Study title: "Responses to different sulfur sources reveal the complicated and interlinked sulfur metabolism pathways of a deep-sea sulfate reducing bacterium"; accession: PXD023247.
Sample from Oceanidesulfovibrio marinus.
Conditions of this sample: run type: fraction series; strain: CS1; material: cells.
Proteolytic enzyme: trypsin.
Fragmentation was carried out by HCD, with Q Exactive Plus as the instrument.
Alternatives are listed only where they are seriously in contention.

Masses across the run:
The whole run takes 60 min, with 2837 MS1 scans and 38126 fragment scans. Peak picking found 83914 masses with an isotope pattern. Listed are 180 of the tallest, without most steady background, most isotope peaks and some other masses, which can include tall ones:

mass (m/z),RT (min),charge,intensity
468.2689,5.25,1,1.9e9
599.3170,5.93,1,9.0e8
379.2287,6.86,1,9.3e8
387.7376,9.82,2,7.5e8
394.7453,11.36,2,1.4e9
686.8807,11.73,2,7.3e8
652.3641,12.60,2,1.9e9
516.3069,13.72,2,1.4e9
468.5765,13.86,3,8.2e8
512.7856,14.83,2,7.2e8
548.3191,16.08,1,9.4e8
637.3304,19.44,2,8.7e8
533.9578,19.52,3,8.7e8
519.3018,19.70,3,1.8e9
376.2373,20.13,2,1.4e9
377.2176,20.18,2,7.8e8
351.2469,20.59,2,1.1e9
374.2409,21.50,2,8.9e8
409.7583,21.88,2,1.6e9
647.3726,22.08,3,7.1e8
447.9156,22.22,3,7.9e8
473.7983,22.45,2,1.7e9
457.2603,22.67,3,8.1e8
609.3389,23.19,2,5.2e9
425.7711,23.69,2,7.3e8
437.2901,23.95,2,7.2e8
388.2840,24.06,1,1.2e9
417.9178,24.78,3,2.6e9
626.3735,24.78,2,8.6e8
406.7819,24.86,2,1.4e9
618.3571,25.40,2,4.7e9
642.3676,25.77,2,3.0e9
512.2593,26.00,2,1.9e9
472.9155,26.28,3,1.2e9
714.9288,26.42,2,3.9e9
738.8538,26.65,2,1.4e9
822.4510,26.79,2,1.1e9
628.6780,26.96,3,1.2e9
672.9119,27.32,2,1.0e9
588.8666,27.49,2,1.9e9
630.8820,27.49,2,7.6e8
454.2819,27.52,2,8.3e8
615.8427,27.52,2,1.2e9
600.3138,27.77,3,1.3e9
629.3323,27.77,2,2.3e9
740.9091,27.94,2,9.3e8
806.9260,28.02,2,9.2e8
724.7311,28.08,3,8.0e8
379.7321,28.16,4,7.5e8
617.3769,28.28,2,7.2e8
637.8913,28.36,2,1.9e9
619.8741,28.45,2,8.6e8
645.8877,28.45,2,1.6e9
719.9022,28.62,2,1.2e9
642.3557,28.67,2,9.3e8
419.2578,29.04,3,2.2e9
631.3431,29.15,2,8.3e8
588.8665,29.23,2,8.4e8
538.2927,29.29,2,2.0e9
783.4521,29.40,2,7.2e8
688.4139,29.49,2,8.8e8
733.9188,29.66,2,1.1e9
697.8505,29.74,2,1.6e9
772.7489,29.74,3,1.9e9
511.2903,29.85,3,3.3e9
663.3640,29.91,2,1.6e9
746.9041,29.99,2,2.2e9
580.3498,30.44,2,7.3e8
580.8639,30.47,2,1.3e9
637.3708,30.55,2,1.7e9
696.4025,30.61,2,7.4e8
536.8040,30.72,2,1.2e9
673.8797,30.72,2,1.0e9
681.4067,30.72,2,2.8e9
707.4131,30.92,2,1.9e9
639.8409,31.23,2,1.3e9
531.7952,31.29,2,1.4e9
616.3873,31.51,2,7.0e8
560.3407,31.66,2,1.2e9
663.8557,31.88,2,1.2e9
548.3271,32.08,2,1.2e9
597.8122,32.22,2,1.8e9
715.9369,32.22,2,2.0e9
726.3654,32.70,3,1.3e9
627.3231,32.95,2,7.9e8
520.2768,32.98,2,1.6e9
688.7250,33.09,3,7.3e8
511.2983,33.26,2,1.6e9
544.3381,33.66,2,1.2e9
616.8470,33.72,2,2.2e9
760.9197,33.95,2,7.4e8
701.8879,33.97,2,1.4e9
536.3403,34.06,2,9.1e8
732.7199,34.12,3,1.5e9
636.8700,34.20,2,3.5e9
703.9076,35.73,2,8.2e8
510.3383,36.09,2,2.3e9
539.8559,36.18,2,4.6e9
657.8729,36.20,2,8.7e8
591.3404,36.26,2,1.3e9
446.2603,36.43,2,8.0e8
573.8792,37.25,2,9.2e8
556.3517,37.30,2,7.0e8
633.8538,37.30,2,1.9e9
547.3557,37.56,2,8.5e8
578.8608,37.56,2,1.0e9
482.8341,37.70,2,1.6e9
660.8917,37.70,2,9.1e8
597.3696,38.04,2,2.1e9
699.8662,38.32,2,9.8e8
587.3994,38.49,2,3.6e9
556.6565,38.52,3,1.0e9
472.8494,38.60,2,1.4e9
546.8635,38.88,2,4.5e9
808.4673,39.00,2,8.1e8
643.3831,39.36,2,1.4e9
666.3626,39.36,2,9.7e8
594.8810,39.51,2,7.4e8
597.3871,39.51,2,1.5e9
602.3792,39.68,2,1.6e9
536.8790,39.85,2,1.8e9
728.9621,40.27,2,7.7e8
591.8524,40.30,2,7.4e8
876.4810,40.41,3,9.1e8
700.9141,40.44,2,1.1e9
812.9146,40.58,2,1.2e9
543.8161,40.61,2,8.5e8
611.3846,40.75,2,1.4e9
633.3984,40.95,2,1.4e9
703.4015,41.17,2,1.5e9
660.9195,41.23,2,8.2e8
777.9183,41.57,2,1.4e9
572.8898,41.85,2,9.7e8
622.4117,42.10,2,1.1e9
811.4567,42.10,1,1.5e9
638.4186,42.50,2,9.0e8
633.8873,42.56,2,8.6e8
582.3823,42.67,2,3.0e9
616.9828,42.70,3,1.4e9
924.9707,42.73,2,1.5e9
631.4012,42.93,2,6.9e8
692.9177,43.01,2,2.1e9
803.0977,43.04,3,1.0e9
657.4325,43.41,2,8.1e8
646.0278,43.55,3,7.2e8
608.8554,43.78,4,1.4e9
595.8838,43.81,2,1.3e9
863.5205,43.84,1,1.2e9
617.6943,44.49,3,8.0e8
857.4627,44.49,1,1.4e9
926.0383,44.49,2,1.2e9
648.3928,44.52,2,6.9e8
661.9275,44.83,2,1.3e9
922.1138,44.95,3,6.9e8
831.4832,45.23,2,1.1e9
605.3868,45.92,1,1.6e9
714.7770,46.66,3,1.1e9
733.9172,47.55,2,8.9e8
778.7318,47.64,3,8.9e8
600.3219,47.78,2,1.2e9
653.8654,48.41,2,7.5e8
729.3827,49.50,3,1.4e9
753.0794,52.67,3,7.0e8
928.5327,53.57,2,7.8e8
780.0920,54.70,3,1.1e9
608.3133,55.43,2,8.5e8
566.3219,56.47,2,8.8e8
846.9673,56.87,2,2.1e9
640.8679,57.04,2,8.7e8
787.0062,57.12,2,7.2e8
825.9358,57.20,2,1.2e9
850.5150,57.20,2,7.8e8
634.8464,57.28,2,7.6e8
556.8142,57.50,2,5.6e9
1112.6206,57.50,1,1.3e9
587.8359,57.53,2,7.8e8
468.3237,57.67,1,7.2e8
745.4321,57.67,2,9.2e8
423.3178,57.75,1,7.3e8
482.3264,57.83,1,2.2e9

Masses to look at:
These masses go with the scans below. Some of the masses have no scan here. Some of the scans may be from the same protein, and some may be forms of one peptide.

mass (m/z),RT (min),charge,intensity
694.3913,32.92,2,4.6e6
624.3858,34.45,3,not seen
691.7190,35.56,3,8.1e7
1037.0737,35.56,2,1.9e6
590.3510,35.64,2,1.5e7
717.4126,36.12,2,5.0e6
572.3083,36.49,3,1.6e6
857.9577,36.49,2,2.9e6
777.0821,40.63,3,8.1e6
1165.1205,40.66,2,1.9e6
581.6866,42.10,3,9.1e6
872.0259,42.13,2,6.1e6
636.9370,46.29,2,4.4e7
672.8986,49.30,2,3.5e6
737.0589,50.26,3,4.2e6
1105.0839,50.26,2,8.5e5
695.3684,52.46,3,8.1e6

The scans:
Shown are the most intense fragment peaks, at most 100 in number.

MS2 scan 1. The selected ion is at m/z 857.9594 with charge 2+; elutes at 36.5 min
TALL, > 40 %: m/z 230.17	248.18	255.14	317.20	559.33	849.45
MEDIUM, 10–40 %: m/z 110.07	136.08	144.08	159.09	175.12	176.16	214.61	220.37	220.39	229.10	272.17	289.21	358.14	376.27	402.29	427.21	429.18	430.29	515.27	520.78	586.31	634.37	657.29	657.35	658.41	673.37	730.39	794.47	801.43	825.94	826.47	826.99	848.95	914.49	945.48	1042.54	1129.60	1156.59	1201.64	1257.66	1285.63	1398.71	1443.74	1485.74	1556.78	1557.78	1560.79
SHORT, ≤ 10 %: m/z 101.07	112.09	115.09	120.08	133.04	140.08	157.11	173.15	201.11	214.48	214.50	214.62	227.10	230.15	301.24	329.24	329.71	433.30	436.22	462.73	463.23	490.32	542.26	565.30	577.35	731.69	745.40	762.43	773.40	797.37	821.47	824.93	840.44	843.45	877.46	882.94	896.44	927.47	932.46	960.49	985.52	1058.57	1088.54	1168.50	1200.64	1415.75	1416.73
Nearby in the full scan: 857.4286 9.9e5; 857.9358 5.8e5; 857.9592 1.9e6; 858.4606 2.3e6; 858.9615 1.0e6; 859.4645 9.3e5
Suggested sequence: [TMT6plex]-SLENGAGSIAAGWPR
Certainty: near certain
From: Radical SAM protein (E8L03_00650, A0ABX6NAA5)
Interpreted peaks: 175.12 y1, 272.17 y2, 515.27 y4, 586.31 y5, 657.35 y6, 914.49 y9, 985.52 y10, 1042.54 y11, 1156.59 y12, 1285.63 y13, 1398.71 y14, 317.20 b1, 430.29 b2, 559.33 b3, 673.37 b4, 730.39 b5, 801.43 b6, 945.48 b8, 1058.57 b9, 1129.60 b10, 1200.64 b11, 1257.66 b12, 1443.74 b13, 157.11 y1-H2O, 255.14 y2-NH3, 840.44 b7-H2O, 927.47 b8-H2O, 289.21 a1, 402.29 a2, 1415.75 a13, 848.95 prec-H2O²⁺, 849.45 prec-NH3²⁺, 112.09 imm R-NH3, 159.09 imm W, 230.17 tag ion, 1201.64 b11 M+1

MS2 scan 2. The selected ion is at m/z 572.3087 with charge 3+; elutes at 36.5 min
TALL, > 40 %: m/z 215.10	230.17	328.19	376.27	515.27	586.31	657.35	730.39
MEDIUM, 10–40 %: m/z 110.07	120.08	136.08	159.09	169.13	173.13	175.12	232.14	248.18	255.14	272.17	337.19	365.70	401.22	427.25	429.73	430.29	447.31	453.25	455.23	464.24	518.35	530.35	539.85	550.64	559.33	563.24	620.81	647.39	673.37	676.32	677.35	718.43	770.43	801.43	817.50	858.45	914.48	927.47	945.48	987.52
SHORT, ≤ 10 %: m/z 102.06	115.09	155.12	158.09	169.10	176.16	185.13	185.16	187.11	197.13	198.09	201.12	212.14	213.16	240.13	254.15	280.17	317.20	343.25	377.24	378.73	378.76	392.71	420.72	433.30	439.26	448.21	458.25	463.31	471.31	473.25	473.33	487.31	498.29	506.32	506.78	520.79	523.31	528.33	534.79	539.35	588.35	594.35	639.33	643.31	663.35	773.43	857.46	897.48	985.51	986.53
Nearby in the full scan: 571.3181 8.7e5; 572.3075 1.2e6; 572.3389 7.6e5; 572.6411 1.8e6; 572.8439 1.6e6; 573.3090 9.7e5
The same neutral mass as scan 1, at another charge and at about the same time. Recurring here: scan 1's b8, y1, y2, y4, y5, y6, y9 and y10.
Suggested sequence: [TMT6plex]-SLENGAGSIAAGWPR
Certainty: near certain
From: Radical SAM protein (E8L03_00650, A0ABX6NAA5)
Interpreted peaks: 175.12 y1, 272.17 y2, 458.25 y3, 515.27 y4, 586.31 y5, 657.35 y6, 770.43 y7, 857.46 y8, 914.48 y9, 985.51 y10, 317.20 b1, 430.29 b2, 559.33 b3, 673.37 b4, 730.39 b5, 801.43 b6, 858.45 b7, 945.48 b8, 158.09 y1-NH3, 255.14 y2-NH3, 420.72 y8-NH3²⁺, 927.47 b8-H2O, 773.43 a6, 102.06 imm E, 159.09 imm W, 230.17 tag ion

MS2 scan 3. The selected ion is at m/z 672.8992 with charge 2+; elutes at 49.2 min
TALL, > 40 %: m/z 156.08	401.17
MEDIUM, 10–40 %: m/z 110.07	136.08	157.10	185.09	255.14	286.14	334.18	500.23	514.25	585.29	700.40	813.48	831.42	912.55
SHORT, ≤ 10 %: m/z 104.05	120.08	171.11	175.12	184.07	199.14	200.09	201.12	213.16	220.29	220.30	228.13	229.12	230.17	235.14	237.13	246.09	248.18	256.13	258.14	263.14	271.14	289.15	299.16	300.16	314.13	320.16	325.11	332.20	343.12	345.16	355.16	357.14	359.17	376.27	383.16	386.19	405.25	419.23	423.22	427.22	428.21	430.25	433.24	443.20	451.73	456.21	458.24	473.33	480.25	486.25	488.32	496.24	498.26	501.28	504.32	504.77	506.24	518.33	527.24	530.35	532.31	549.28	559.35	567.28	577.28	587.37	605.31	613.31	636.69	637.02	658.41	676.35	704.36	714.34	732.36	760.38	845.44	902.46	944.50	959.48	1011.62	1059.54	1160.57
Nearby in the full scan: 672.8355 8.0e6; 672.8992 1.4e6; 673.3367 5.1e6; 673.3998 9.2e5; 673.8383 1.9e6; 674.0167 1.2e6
Suggested sequence: LGYVVLPDSILR
Certainty: very likely
From: Response regulator (E8L03_15860, A0ABX6NL02)
Interpreted peaks: 175.12 y1, 488.32 y4, 700.40 y6, 813.48 y7, 912.55 y8, 1011.62 y9, 171.11 b2, 334.18 b3, 433.24 b4, 532.31 b5, 944.50 b9, 405.25 a4, 504.32 a5, 136.08 imm Y

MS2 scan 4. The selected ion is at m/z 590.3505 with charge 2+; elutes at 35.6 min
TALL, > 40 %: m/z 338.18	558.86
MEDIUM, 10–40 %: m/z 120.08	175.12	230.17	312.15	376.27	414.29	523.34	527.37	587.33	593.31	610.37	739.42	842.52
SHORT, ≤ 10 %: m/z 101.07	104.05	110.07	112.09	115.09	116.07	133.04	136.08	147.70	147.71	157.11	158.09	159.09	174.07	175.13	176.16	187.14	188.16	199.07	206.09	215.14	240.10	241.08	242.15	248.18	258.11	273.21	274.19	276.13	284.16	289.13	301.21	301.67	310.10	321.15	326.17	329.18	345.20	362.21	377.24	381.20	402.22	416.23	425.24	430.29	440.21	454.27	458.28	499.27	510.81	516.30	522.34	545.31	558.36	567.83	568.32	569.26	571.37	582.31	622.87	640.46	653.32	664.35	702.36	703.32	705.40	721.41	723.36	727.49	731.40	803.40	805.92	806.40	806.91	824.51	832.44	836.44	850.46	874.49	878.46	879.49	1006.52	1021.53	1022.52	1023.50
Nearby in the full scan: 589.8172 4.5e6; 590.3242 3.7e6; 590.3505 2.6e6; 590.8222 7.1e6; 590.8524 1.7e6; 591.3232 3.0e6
Suggested sequence: [TMT6plex]-ALIISDYR
Certainty: near certain
From: Response regulator (E8L03_15860, A0ABX6NL02)
Interpreted peaks: 175.12 y1, 338.18 y2, 653.32 y5, 879.49 y7, 301.21 b1, 414.29 b2, 527.37 b3, 640.46 b4, 727.49 b5, 842.52 b6, 157.11 y1-H2O, 158.09 y1-NH3, 321.15 y2-NH3, 824.51 b6-H2O, 273.21 a1, 112.09 imm R-NH3, 136.08 imm Y, 230.17 tag ion

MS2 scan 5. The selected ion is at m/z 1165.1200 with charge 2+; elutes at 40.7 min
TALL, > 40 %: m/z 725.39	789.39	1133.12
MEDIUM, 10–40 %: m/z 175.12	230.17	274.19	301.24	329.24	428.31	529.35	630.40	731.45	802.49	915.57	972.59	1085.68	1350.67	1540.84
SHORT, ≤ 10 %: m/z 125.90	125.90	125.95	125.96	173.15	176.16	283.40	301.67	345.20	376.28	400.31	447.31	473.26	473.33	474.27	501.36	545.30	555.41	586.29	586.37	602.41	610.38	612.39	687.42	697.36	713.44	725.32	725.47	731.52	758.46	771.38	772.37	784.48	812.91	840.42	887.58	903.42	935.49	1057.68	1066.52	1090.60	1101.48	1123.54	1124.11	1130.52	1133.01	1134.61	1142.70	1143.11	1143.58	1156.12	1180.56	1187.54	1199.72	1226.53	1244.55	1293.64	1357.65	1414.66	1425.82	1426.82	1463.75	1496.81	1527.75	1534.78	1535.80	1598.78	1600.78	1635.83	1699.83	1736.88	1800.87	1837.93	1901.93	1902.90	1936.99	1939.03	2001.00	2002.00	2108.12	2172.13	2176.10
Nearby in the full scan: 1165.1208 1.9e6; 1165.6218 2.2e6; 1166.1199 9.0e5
Suggested sequence: [TMT6plex]-VVTTTAIGLGGPEDPM[Oxidation]AAEVR
Certainty: near certain
From: Penicillin-binding protein activator LpoB (lpoB, A0A6P1ZD18)
Interpreted peaks: 175.12 y1, 274.19 y2, 474.27 y4, 545.30 y5, 789.39 y7, 1130.52 y10, 1187.54 y11, 1244.55 y12, 1357.65 y13, 1414.66 y14, 1527.75 y15, 1598.78 y16, 1699.83 y17, 1800.87 y18, 1901.93 y19, 2001.00 y20, 329.24 b1, 428.31 b2, 529.35 b3, 630.40 b4, 731.45 b5, 802.49 b6, 915.57 b7, 972.59 b8, 1085.68 b9, 1142.70 b10, 1199.72 b11, 1425.82 b13, 1540.84 b14, 725.39 y7-CH4SO, 771.38 y7-H2O, 772.37 y7-NH3, 840.42 y8-CH4SO, 1066.52 y10-CH4SO, 1123.54 y11-CH4SO, 1180.56 y12-CH4SO, 1293.64 y13-CH4SO, 1350.67 y14-CH4SO, 1463.75 y15-CH4SO, 1534.78 y16-CH4SO, 1635.83 y17-CH4SO, 1736.88 y18-CH4SO, 1837.93 y19-CH4SO, 1936.99 y20-CH4SO, 612.39 b4-H2O, 713.44 b5-H2O, 784.48 b6-H2O, 301.24 a1, 400.31 a2, 501.36 a3, 602.41 a4, 887.58 a7, 1057.68 a9, 1133.12 prec-CH4SO²⁺, 1156.12 prec-H2O²⁺, 230.17 tag ion, 1426.82 b13 M+1, 1535.80 y16-CH4SO M+1, 2002.00 y20 M+1

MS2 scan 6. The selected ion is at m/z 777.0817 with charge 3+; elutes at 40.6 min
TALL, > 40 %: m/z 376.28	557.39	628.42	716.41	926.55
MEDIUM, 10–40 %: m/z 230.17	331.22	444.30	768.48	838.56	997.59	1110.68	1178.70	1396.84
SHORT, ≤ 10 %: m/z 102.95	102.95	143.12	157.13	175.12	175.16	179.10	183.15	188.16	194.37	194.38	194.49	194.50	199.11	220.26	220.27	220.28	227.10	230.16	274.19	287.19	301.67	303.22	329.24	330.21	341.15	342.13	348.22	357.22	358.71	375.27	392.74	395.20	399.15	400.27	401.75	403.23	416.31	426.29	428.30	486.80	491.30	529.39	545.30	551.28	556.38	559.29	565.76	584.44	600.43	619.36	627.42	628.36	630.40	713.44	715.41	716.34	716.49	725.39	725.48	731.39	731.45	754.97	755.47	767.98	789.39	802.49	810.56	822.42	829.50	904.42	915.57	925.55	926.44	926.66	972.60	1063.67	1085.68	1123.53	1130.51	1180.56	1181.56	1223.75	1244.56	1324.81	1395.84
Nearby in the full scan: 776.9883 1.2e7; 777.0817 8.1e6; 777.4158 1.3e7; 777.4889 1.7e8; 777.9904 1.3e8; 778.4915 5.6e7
Same neutral mass as scan 5, at another charge and at about the same time. Recurring here: scan 5's b8, b9, y1, y2, y5, y7, y10 and y12.
Suggested sequence: [TMT6plex]-VVTTTAIGLGGPEDPM[Oxidation]AAEVR
Certainty: very likely
From: Penicillin-binding protein activator LpoB (lpoB, A0A6P1ZD18)
Interpreted peaks: 175.12 y1, 274.19 y2, 403.23 y3, 545.30 y5, 789.39 y7, 395.20 y7²⁺, 904.42 y8, 1130.51 y10, 565.76 y10²⁺, 1244.56 y12, 329.24 b1, 428.30 b2, 630.40 b4, 731.45 b5, 802.49 b6, 915.57 b7, 972.60 b8, 1085.68 b9, 725.39 y7-CH4SO, 1123.53 y11-CH4SO, 1180.56 y12-CH4SO, 713.44 b5-H2O, 230.17 tag ion, 1181.56 y12-CH4SO M+1
Probable co-eluting peptide: [TMT6plex]-TILAPIPQDK[TMT6plex]/2 at m/z 777.49, with 376.28 y1, 444.30 b2, 491.30 y2, 557.39 b3, 619.36 y3, 628.42 b4, 716.41 y4, 725.48 b5, 829.50 y5, 838.56 b6, 926.55 y6, 997.59 y7, 1063.67 b8, 1110.68 y8, 1178.70 b9, 1223.75 y9

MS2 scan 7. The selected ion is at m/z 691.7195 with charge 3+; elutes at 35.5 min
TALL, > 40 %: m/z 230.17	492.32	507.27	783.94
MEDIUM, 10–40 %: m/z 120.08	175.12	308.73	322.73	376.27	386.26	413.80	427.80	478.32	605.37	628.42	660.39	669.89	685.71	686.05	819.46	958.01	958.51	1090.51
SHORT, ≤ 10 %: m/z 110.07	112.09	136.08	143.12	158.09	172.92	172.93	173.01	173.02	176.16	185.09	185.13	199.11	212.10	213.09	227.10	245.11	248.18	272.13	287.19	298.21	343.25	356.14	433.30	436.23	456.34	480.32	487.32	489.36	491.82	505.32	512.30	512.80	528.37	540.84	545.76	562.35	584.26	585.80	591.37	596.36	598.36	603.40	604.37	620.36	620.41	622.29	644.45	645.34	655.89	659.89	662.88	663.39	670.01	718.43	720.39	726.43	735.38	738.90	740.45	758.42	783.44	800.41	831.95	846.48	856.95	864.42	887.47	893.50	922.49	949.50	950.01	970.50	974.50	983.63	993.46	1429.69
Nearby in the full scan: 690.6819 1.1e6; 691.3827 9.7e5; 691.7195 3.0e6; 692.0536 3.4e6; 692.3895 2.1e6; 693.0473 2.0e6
Suggested sequence: [TMT6plex]-GK[TMT6plex]PLEPEELDAFNR
Certainty: near certain
From: Response regulator (E8L03_15860, A0ABX6NL02)
Interpreted peaks: 175.12 y1, 436.23 y3, 507.27 y4, 622.29 y5, 735.38 y6, 864.42 y7, 993.46 y8, 1090.51 y9, 545.76 y9²⁺, 1429.69 y12, 287.19 b1, 644.45 b2, 322.73 b2²⁺, 427.80 b4²⁺, 983.63 b5, 492.32 b5²⁺, 540.84 b6²⁺, 605.37 b7²⁺, 669.89 b8²⁺, 726.43 b9²⁺, 783.94 b10²⁺, 819.46 b11²⁺, 950.01 b13²⁺, 158.09 y1-NH3, 272.13 y2-NH3, 596.36 b7-H2O²⁺, 685.71 prec-H2O³⁺, 686.05 prec-NH3³⁺, 199.11 internal EP-CO, 227.10 internal EP, 356.14 internal EPE, 584.26 internal PEELD, 112.09 imm R-NH3, 120.08 imm F, 230.17 tag ion

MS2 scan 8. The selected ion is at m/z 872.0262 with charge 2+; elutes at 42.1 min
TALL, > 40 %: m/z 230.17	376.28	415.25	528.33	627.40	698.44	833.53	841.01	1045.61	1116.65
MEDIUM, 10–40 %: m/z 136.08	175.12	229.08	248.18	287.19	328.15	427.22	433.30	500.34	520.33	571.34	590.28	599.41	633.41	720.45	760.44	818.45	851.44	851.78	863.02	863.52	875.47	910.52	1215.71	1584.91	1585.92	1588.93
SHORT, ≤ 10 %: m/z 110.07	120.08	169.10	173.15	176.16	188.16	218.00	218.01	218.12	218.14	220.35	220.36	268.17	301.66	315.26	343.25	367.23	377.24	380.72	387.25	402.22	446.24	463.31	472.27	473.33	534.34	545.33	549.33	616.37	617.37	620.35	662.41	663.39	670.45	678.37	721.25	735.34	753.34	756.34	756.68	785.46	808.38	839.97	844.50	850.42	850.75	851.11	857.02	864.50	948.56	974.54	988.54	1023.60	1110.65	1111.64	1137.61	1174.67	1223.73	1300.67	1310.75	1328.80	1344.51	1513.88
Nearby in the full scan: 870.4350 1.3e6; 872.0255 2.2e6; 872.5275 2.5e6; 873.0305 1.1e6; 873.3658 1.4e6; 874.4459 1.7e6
Suggested sequence: [TMT6plex]-GQIVAPDLSLSGK[TMT6plex]
Certainty: near certain
From: Penicillin-binding protein activator LpoB (lpoB, A0A6P1ZD18)
Interpreted peaks: 376.28 y1, 433.30 y2, 520.33 y3, 633.41 y4, 720.45 y5, 833.53 y6, 948.56 y7, 1045.61 y8, 1116.65 y9, 1215.71 y10, 1328.80 y11, 287.19 b1, 415.25 b2, 528.33 b3, 627.40 b4, 698.44 b5, 910.52 b7, 1023.60 b8, 1223.73 b10, 1310.75 b11, 387.25 a2, 500.34 a3, 599.41 a4, 670.45 a5, 863.02 prec-H2O²⁺, 863.52 prec-NH3²⁺, 169.10 internal AP, 268.17 internal VAP, 230.17 tag ion

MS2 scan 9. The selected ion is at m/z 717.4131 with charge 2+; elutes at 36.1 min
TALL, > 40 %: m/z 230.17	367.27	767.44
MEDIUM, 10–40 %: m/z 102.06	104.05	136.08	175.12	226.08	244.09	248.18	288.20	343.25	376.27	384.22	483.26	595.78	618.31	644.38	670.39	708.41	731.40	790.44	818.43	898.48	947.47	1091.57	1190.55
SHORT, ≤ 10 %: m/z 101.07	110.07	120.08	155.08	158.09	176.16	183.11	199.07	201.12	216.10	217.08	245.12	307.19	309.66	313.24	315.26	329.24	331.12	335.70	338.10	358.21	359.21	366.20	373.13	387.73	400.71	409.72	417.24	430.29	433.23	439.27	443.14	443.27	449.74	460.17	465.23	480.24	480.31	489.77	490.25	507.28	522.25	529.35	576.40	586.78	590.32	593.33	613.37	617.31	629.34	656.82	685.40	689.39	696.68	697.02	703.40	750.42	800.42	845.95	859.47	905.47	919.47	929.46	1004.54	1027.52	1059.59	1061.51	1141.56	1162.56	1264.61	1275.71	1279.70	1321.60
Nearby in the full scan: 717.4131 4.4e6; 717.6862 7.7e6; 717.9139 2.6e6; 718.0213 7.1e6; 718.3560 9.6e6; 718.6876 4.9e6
Suggested sequence: [TMT6plex]-ISVDTNLSLSR
Certainty: very likely
From: Radical SAM protein (E8L03_00650, A0ABX6NAA5)
Interpreted peaks: 175.12 y1, 790.44 y7, 905.47 y8, 1004.54 y9, 1091.57 y10, 343.25 b1, 430.29 b2, 529.35 b3, 644.38 b4, 859.47 b6, 1059.59 b8, 158.09 y1-NH3, 245.12 y2-NH3, 358.21 y3-NH3, 315.26 a1, 708.41 prec-H2O²⁺, 230.17 tag ion

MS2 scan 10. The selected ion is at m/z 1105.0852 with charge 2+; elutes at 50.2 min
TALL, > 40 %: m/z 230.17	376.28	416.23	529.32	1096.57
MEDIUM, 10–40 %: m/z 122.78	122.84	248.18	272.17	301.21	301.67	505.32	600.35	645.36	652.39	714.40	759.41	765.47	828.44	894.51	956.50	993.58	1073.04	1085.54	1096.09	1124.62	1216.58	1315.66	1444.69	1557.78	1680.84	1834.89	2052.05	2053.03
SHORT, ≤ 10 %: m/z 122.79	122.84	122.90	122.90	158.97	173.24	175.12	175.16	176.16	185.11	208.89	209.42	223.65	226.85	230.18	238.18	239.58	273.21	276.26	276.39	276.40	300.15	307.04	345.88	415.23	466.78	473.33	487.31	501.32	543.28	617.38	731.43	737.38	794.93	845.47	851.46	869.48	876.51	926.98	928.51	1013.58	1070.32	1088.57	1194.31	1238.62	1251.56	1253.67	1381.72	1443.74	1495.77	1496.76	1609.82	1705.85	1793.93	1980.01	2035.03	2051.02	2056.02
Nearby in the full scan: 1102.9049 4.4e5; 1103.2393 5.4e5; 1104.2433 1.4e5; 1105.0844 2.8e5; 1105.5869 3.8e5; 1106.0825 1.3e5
Suggested sequence: [TMT6plex]-ADIANNQEMVELFEK[TMT6plex]
Certainty: near certain
From: Lipoprotein (E8L03_04195, A0ABX6ND64)
Interpreted peaks: 376.28 y1, 505.32 y2, 652.39 y3, 765.47 y4, 894.51 y5, 993.58 y6, 1124.62 y7, 1253.67 y8, 1381.72 y9, 1495.77 y10, 1609.82 y11, 1680.84 y12, 1793.93 y13, 301.21 b1, 416.23 b2, 529.32 b3, 600.35 b4, 714.40 b5, 828.44 b6, 956.50 b7, 1085.54 b8, 1216.58 b9, 1315.66 b10, 1444.69 b11, 1557.78 b12, 487.31 y2-H2O, 876.51 y5-H2O, 273.21 a1, 501.32 a3, 928.51 a7, 1096.09 prec-H2O²⁺, 1096.57 prec-NH3²⁺, 300.15 internal DIA, 230.17 tag ion, 1496.76 y10 M+1

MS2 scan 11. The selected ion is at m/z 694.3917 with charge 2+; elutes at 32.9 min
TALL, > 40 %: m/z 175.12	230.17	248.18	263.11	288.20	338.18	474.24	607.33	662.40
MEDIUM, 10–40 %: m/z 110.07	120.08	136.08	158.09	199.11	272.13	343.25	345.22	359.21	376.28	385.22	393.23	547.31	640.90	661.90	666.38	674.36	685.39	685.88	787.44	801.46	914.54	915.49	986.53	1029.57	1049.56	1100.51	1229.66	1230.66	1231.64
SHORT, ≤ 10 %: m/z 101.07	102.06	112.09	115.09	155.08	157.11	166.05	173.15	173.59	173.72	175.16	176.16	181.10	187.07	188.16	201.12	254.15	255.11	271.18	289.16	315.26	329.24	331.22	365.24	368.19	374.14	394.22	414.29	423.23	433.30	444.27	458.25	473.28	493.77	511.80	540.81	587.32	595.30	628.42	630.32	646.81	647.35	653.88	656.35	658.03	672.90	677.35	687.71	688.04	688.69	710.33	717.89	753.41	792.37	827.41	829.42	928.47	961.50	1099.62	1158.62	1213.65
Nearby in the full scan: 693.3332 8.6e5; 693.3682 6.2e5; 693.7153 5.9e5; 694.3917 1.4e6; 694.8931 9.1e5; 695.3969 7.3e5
Suggested sequence: [TMT6plex]-EDISLQALNR
Certainty: near certain
From: DNA-binding response regulator (DQK91_16745, A0A6P1ZE83)
Interpreted peaks: 175.12 y1, 289.16 y2, 473.28 y4, 801.46 y7, 914.54 y8, 1029.57 y9, 359.21 b1, 474.24 b2, 587.32 b3, 674.36 b4, 787.44 b5, 986.53 b7, 1099.62 b8, 1213.65 b9, 157.11 y1-H2O, 158.09 y1-NH3, 272.13 y2-NH3, 385.22 y3-NH3, 656.35 b4-H2O, 331.22 a1, 685.39 prec-H2O²⁺, 685.88 prec-NH3²⁺, 101.07 imm Q, 102.06 imm E, 112.09 imm R-NH3, 230.17 tag ion

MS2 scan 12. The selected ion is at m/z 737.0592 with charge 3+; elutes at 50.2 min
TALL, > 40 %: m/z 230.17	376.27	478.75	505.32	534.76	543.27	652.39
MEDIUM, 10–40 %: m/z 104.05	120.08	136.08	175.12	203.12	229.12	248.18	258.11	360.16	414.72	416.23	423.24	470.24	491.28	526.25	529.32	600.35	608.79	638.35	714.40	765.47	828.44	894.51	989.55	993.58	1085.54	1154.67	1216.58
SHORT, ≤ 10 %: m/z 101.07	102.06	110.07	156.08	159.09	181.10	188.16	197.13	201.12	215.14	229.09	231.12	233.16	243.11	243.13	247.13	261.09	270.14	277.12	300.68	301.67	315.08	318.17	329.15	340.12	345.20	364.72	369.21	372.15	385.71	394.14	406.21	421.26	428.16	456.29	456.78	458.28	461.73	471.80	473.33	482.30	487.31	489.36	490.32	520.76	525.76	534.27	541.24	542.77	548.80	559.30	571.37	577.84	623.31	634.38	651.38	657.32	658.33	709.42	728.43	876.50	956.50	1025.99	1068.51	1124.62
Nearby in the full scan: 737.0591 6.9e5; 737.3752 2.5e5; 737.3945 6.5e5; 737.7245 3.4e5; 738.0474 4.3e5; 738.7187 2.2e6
Same neutral mass as scan 10, at another charge and at about the same time. The peaks in common include scan 10's b9, y1, y2, y3, y4, y5, y6 and y7.
Suggested sequence: [TMT6plex]-ADIANNQEMVELFEK[TMT6plex]
Certainty: near certain
From: Lipoprotein (E8L03_04195, A0ABX6ND64)
Interpreted peaks: 376.27 y1, 505.32 y2, 652.39 y3, 765.47 y4, 894.51 y5, 993.58 y6, 1124.62 y7, 416.23 b2, 529.32 b3, 600.35 b4, 714.40 b5, 828.44 b6, 956.50 b7, 1085.54 b8, 1216.58 b9, 487.31 y2-H2O, 634.38 y3-H2O, 876.50 y5-H2O, 1068.51 b8-NH3, 201.12 internal DI-CO, 203.12 internal MV-CO, 215.14 internal EL-CO, 229.09 internal NN, 229.12 internal DI, 231.12 internal MV, 243.11 internal NQ, 243.13 internal EL, 258.11 internal QE, 261.09 internal EM, 277.12 internal FE, 360.16 internal EMV, 372.15 internal NQE, 101.07 imm Q, 102.06 imm E, 104.05 imm M, 120.08 imm F, 230.17 tag ion

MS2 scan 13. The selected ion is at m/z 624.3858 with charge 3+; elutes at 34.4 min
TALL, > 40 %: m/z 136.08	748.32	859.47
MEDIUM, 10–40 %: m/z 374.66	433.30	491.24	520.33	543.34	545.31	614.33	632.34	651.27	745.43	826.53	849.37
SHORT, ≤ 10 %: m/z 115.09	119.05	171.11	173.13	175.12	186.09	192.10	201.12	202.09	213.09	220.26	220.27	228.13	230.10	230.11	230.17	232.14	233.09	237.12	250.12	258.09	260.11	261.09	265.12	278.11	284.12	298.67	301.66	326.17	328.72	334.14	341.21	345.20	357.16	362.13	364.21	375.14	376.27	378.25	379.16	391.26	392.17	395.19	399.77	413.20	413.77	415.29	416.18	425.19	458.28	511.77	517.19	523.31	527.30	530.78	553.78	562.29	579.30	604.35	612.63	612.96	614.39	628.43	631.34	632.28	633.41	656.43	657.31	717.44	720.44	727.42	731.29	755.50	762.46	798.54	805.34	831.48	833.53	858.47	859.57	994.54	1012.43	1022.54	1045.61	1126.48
Relative to scan 8, this peptide measures about 128.10 Da heavier. Recurring here: scan 8's y1, y2, y3, y4, y5, y6 and y8. Shifted by that mass: that scan's b1 to 415.29 (b2 here), b2 to 543.34 (b3 here), b3 to 656.43 (b4 here), b4 to 755.50 (b5 here), b5 to 826.53 (b6 here).
Suggested sequence: K[TMT6plex]GQIVAPDLSLSGK[TMT6plex]
Certainty: near certain
From: Penicillin-binding protein activator LpoB (lpoB, A0A6P1ZD18)
Interpreted peaks: 376.27 y1, 433.30 y2, 520.33 y3, 633.41 y4, 720.44 y5, 833.53 y6, 1045.61 y8, 523.31 y8²⁺, 415.29 b2, 543.34 b3, 656.43 b4, 328.72 b4²⁺, 755.50 b5, 378.25 b5²⁺, 826.53 b6, 413.77 b6²⁺, 628.43 a4, 798.54 a6, 230.17 tag ion

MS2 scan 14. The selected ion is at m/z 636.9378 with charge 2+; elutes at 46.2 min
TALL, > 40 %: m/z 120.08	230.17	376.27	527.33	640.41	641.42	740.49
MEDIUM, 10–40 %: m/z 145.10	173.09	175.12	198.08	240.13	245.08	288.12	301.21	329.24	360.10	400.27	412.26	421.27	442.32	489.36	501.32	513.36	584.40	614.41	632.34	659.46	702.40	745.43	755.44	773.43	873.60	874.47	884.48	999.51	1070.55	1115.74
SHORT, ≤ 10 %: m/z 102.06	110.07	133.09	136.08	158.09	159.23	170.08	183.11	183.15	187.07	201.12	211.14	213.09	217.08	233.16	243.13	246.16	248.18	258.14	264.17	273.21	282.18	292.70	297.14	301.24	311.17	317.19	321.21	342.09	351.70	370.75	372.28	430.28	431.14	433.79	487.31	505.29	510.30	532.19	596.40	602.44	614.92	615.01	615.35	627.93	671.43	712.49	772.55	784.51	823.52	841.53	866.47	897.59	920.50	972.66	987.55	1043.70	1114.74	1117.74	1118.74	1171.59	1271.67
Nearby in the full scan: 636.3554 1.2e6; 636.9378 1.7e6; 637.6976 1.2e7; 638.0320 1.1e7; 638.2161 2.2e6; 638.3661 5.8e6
Suggested sequence: [TMT6plex]-AVTIGLLK[TMT6plex]
Certainty: near certain
From: Response regulator (E8L03_15860, A0ABX6NL02)
Interpreted peaks: 376.27 y1, 489.36 y2, 602.44 y3, 659.46 y4, 772.55 y5, 873.60 y6, 972.66 y7, 301.21 b1, 400.27 b2, 501.32 b3, 614.41 b4, 671.43 b5, 784.51 b6, 897.59 b7, 596.40 b4-H2O, 273.21 a1, 372.28 a2, 627.93 prec-H2O²⁺, 230.17 tag ion
Probable co-eluting peptide: [TMT6plex]-VLAAGVTADEDLPLAAR/3 at m/z 637.70, with 175.12 y1, 246.16 y2, 317.19 y3, 430.28 y4, 442.32 b2, 513.36 b3, 527.33 y5, 584.40 b4, 640.41 y6, 641.42 b5, 740.49 b6, 755.44 y7, 841.53 b7, 884.48 y8, 999.51 y9, 1070.55 y10, 1171.59 y11, 1271.67 b11

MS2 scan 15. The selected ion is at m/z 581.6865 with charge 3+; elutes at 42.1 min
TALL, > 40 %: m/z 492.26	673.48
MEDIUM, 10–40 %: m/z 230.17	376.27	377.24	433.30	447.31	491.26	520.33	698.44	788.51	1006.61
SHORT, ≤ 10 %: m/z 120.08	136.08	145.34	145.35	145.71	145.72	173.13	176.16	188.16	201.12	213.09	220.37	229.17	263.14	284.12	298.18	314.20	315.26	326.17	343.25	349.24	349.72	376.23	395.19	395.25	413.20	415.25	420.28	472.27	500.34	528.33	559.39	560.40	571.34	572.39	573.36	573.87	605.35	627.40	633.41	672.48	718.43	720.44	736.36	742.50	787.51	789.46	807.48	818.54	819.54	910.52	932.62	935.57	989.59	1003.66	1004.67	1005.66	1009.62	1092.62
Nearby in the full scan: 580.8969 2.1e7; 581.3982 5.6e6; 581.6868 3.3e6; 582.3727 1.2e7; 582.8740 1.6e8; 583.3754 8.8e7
Same neutral mass as scan 8, at another charge and at about the same time. The peaks in common include scan 8's b4, b5, b7, y1, y2, y3, y4 and y5.
Suggested sequence: [TMT6plex]-GQIVAPDLSLSGK[TMT6plex]
Certainty: near certain
From: Penicillin-binding protein activator LpoB (lpoB, A0A6P1ZD18)
Interpreted peaks: 376.27 y1, 433.30 y2, 520.33 y3, 633.41 y4, 720.44 y5, 415.25 b2, 528.33 b3, 627.40 b4, 698.44 b5, 910.52 b7, 1092.62 b9-H2O, 500.34 a3, 230.17 tag ion

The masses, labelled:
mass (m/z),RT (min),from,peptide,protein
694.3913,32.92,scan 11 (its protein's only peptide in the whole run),[TMT6plex]-EDISLQALNR,DNA-binding response regulator (A0A6P1ZE83) (rests on one peptide)
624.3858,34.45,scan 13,K[TMT6plex]GQIVAPDLSLSGK[TMT6plex],lpoB
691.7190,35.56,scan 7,[TMT6plex]-GK[TMT6plex]PLEPEELDAFNR,Response regulator (A0ABX6NL02)
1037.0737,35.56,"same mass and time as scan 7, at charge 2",[TMT6plex]-GK[TMT6plex]PLEPEELDAFNR,Response regulator (A0ABX6NL02)
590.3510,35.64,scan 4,[TMT6plex]-ALIISDYR,Response regulator (A0ABX6NL02)
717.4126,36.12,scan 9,[TMT6plex]-ISVDTNLSLSR,Radical SAM protein (A0ABX6NAA5)
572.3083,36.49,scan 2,[TMT6plex]-SLENGAGSIAAGWPR,Radical SAM protein (A0ABX6NAA5)
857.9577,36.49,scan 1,[TMT6plex]-SLENGAGSIAAGWPR,Radical SAM protein (A0ABX6NAA5)
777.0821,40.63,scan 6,[TMT6plex]-VVTTTAIGLGGPEDPM[Oxidation]AAEVR,lpoB
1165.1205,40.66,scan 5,[TMT6plex]-VVTTTAIGLGGPEDPM[Oxidation]AAEVR,lpoB
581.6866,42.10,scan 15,[TMT6plex]-GQIVAPDLSLSGK[TMT6plex],lpoB
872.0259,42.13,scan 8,[TMT6plex]-GQIVAPDLSLSGK[TMT6plex],lpoB
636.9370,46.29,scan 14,[TMT6plex]-AVTIGLLK[TMT6plex],Response regulator (A0ABX6NL02)
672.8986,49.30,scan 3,LGYVVLPDSILR,Response regulator (A0ABX6NL02)
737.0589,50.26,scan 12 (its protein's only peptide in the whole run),[TMT6plex]-ADIANNQEMVELFEK[TMT6plex],Lipoprotein (A0ABX6ND64) (rests on one peptide)
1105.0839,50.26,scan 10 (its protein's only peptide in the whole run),[TMT6plex]-ADIANNQEMVELFEK[TMT6plex],Lipoprotein (A0ABX6ND64) (rests on one peptide)
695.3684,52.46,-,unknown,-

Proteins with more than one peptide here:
- Scans 1, 2 and 9: 2 peptides of Radical SAM protein (E8L03_00650, A0ABX6NAA5). These scans cover residues 80-90 and 387-401 of its 422 residues.
- Scans 3, 4, 7 and 14: 4 peptides of Response regulator (E8L03_15860, A0ABX6NL02). These scans cover residues 49-56, 190-201, 206-219 and 322-329 of its 406 residues.
- Scans 5, 6, 8, 13 and 15: 3 peptides of Penicillin-binding protein activator LpoB (lpoB, A0A6P1ZD18). These scans cover residues 105-125 and 141-154 of its 204 residues.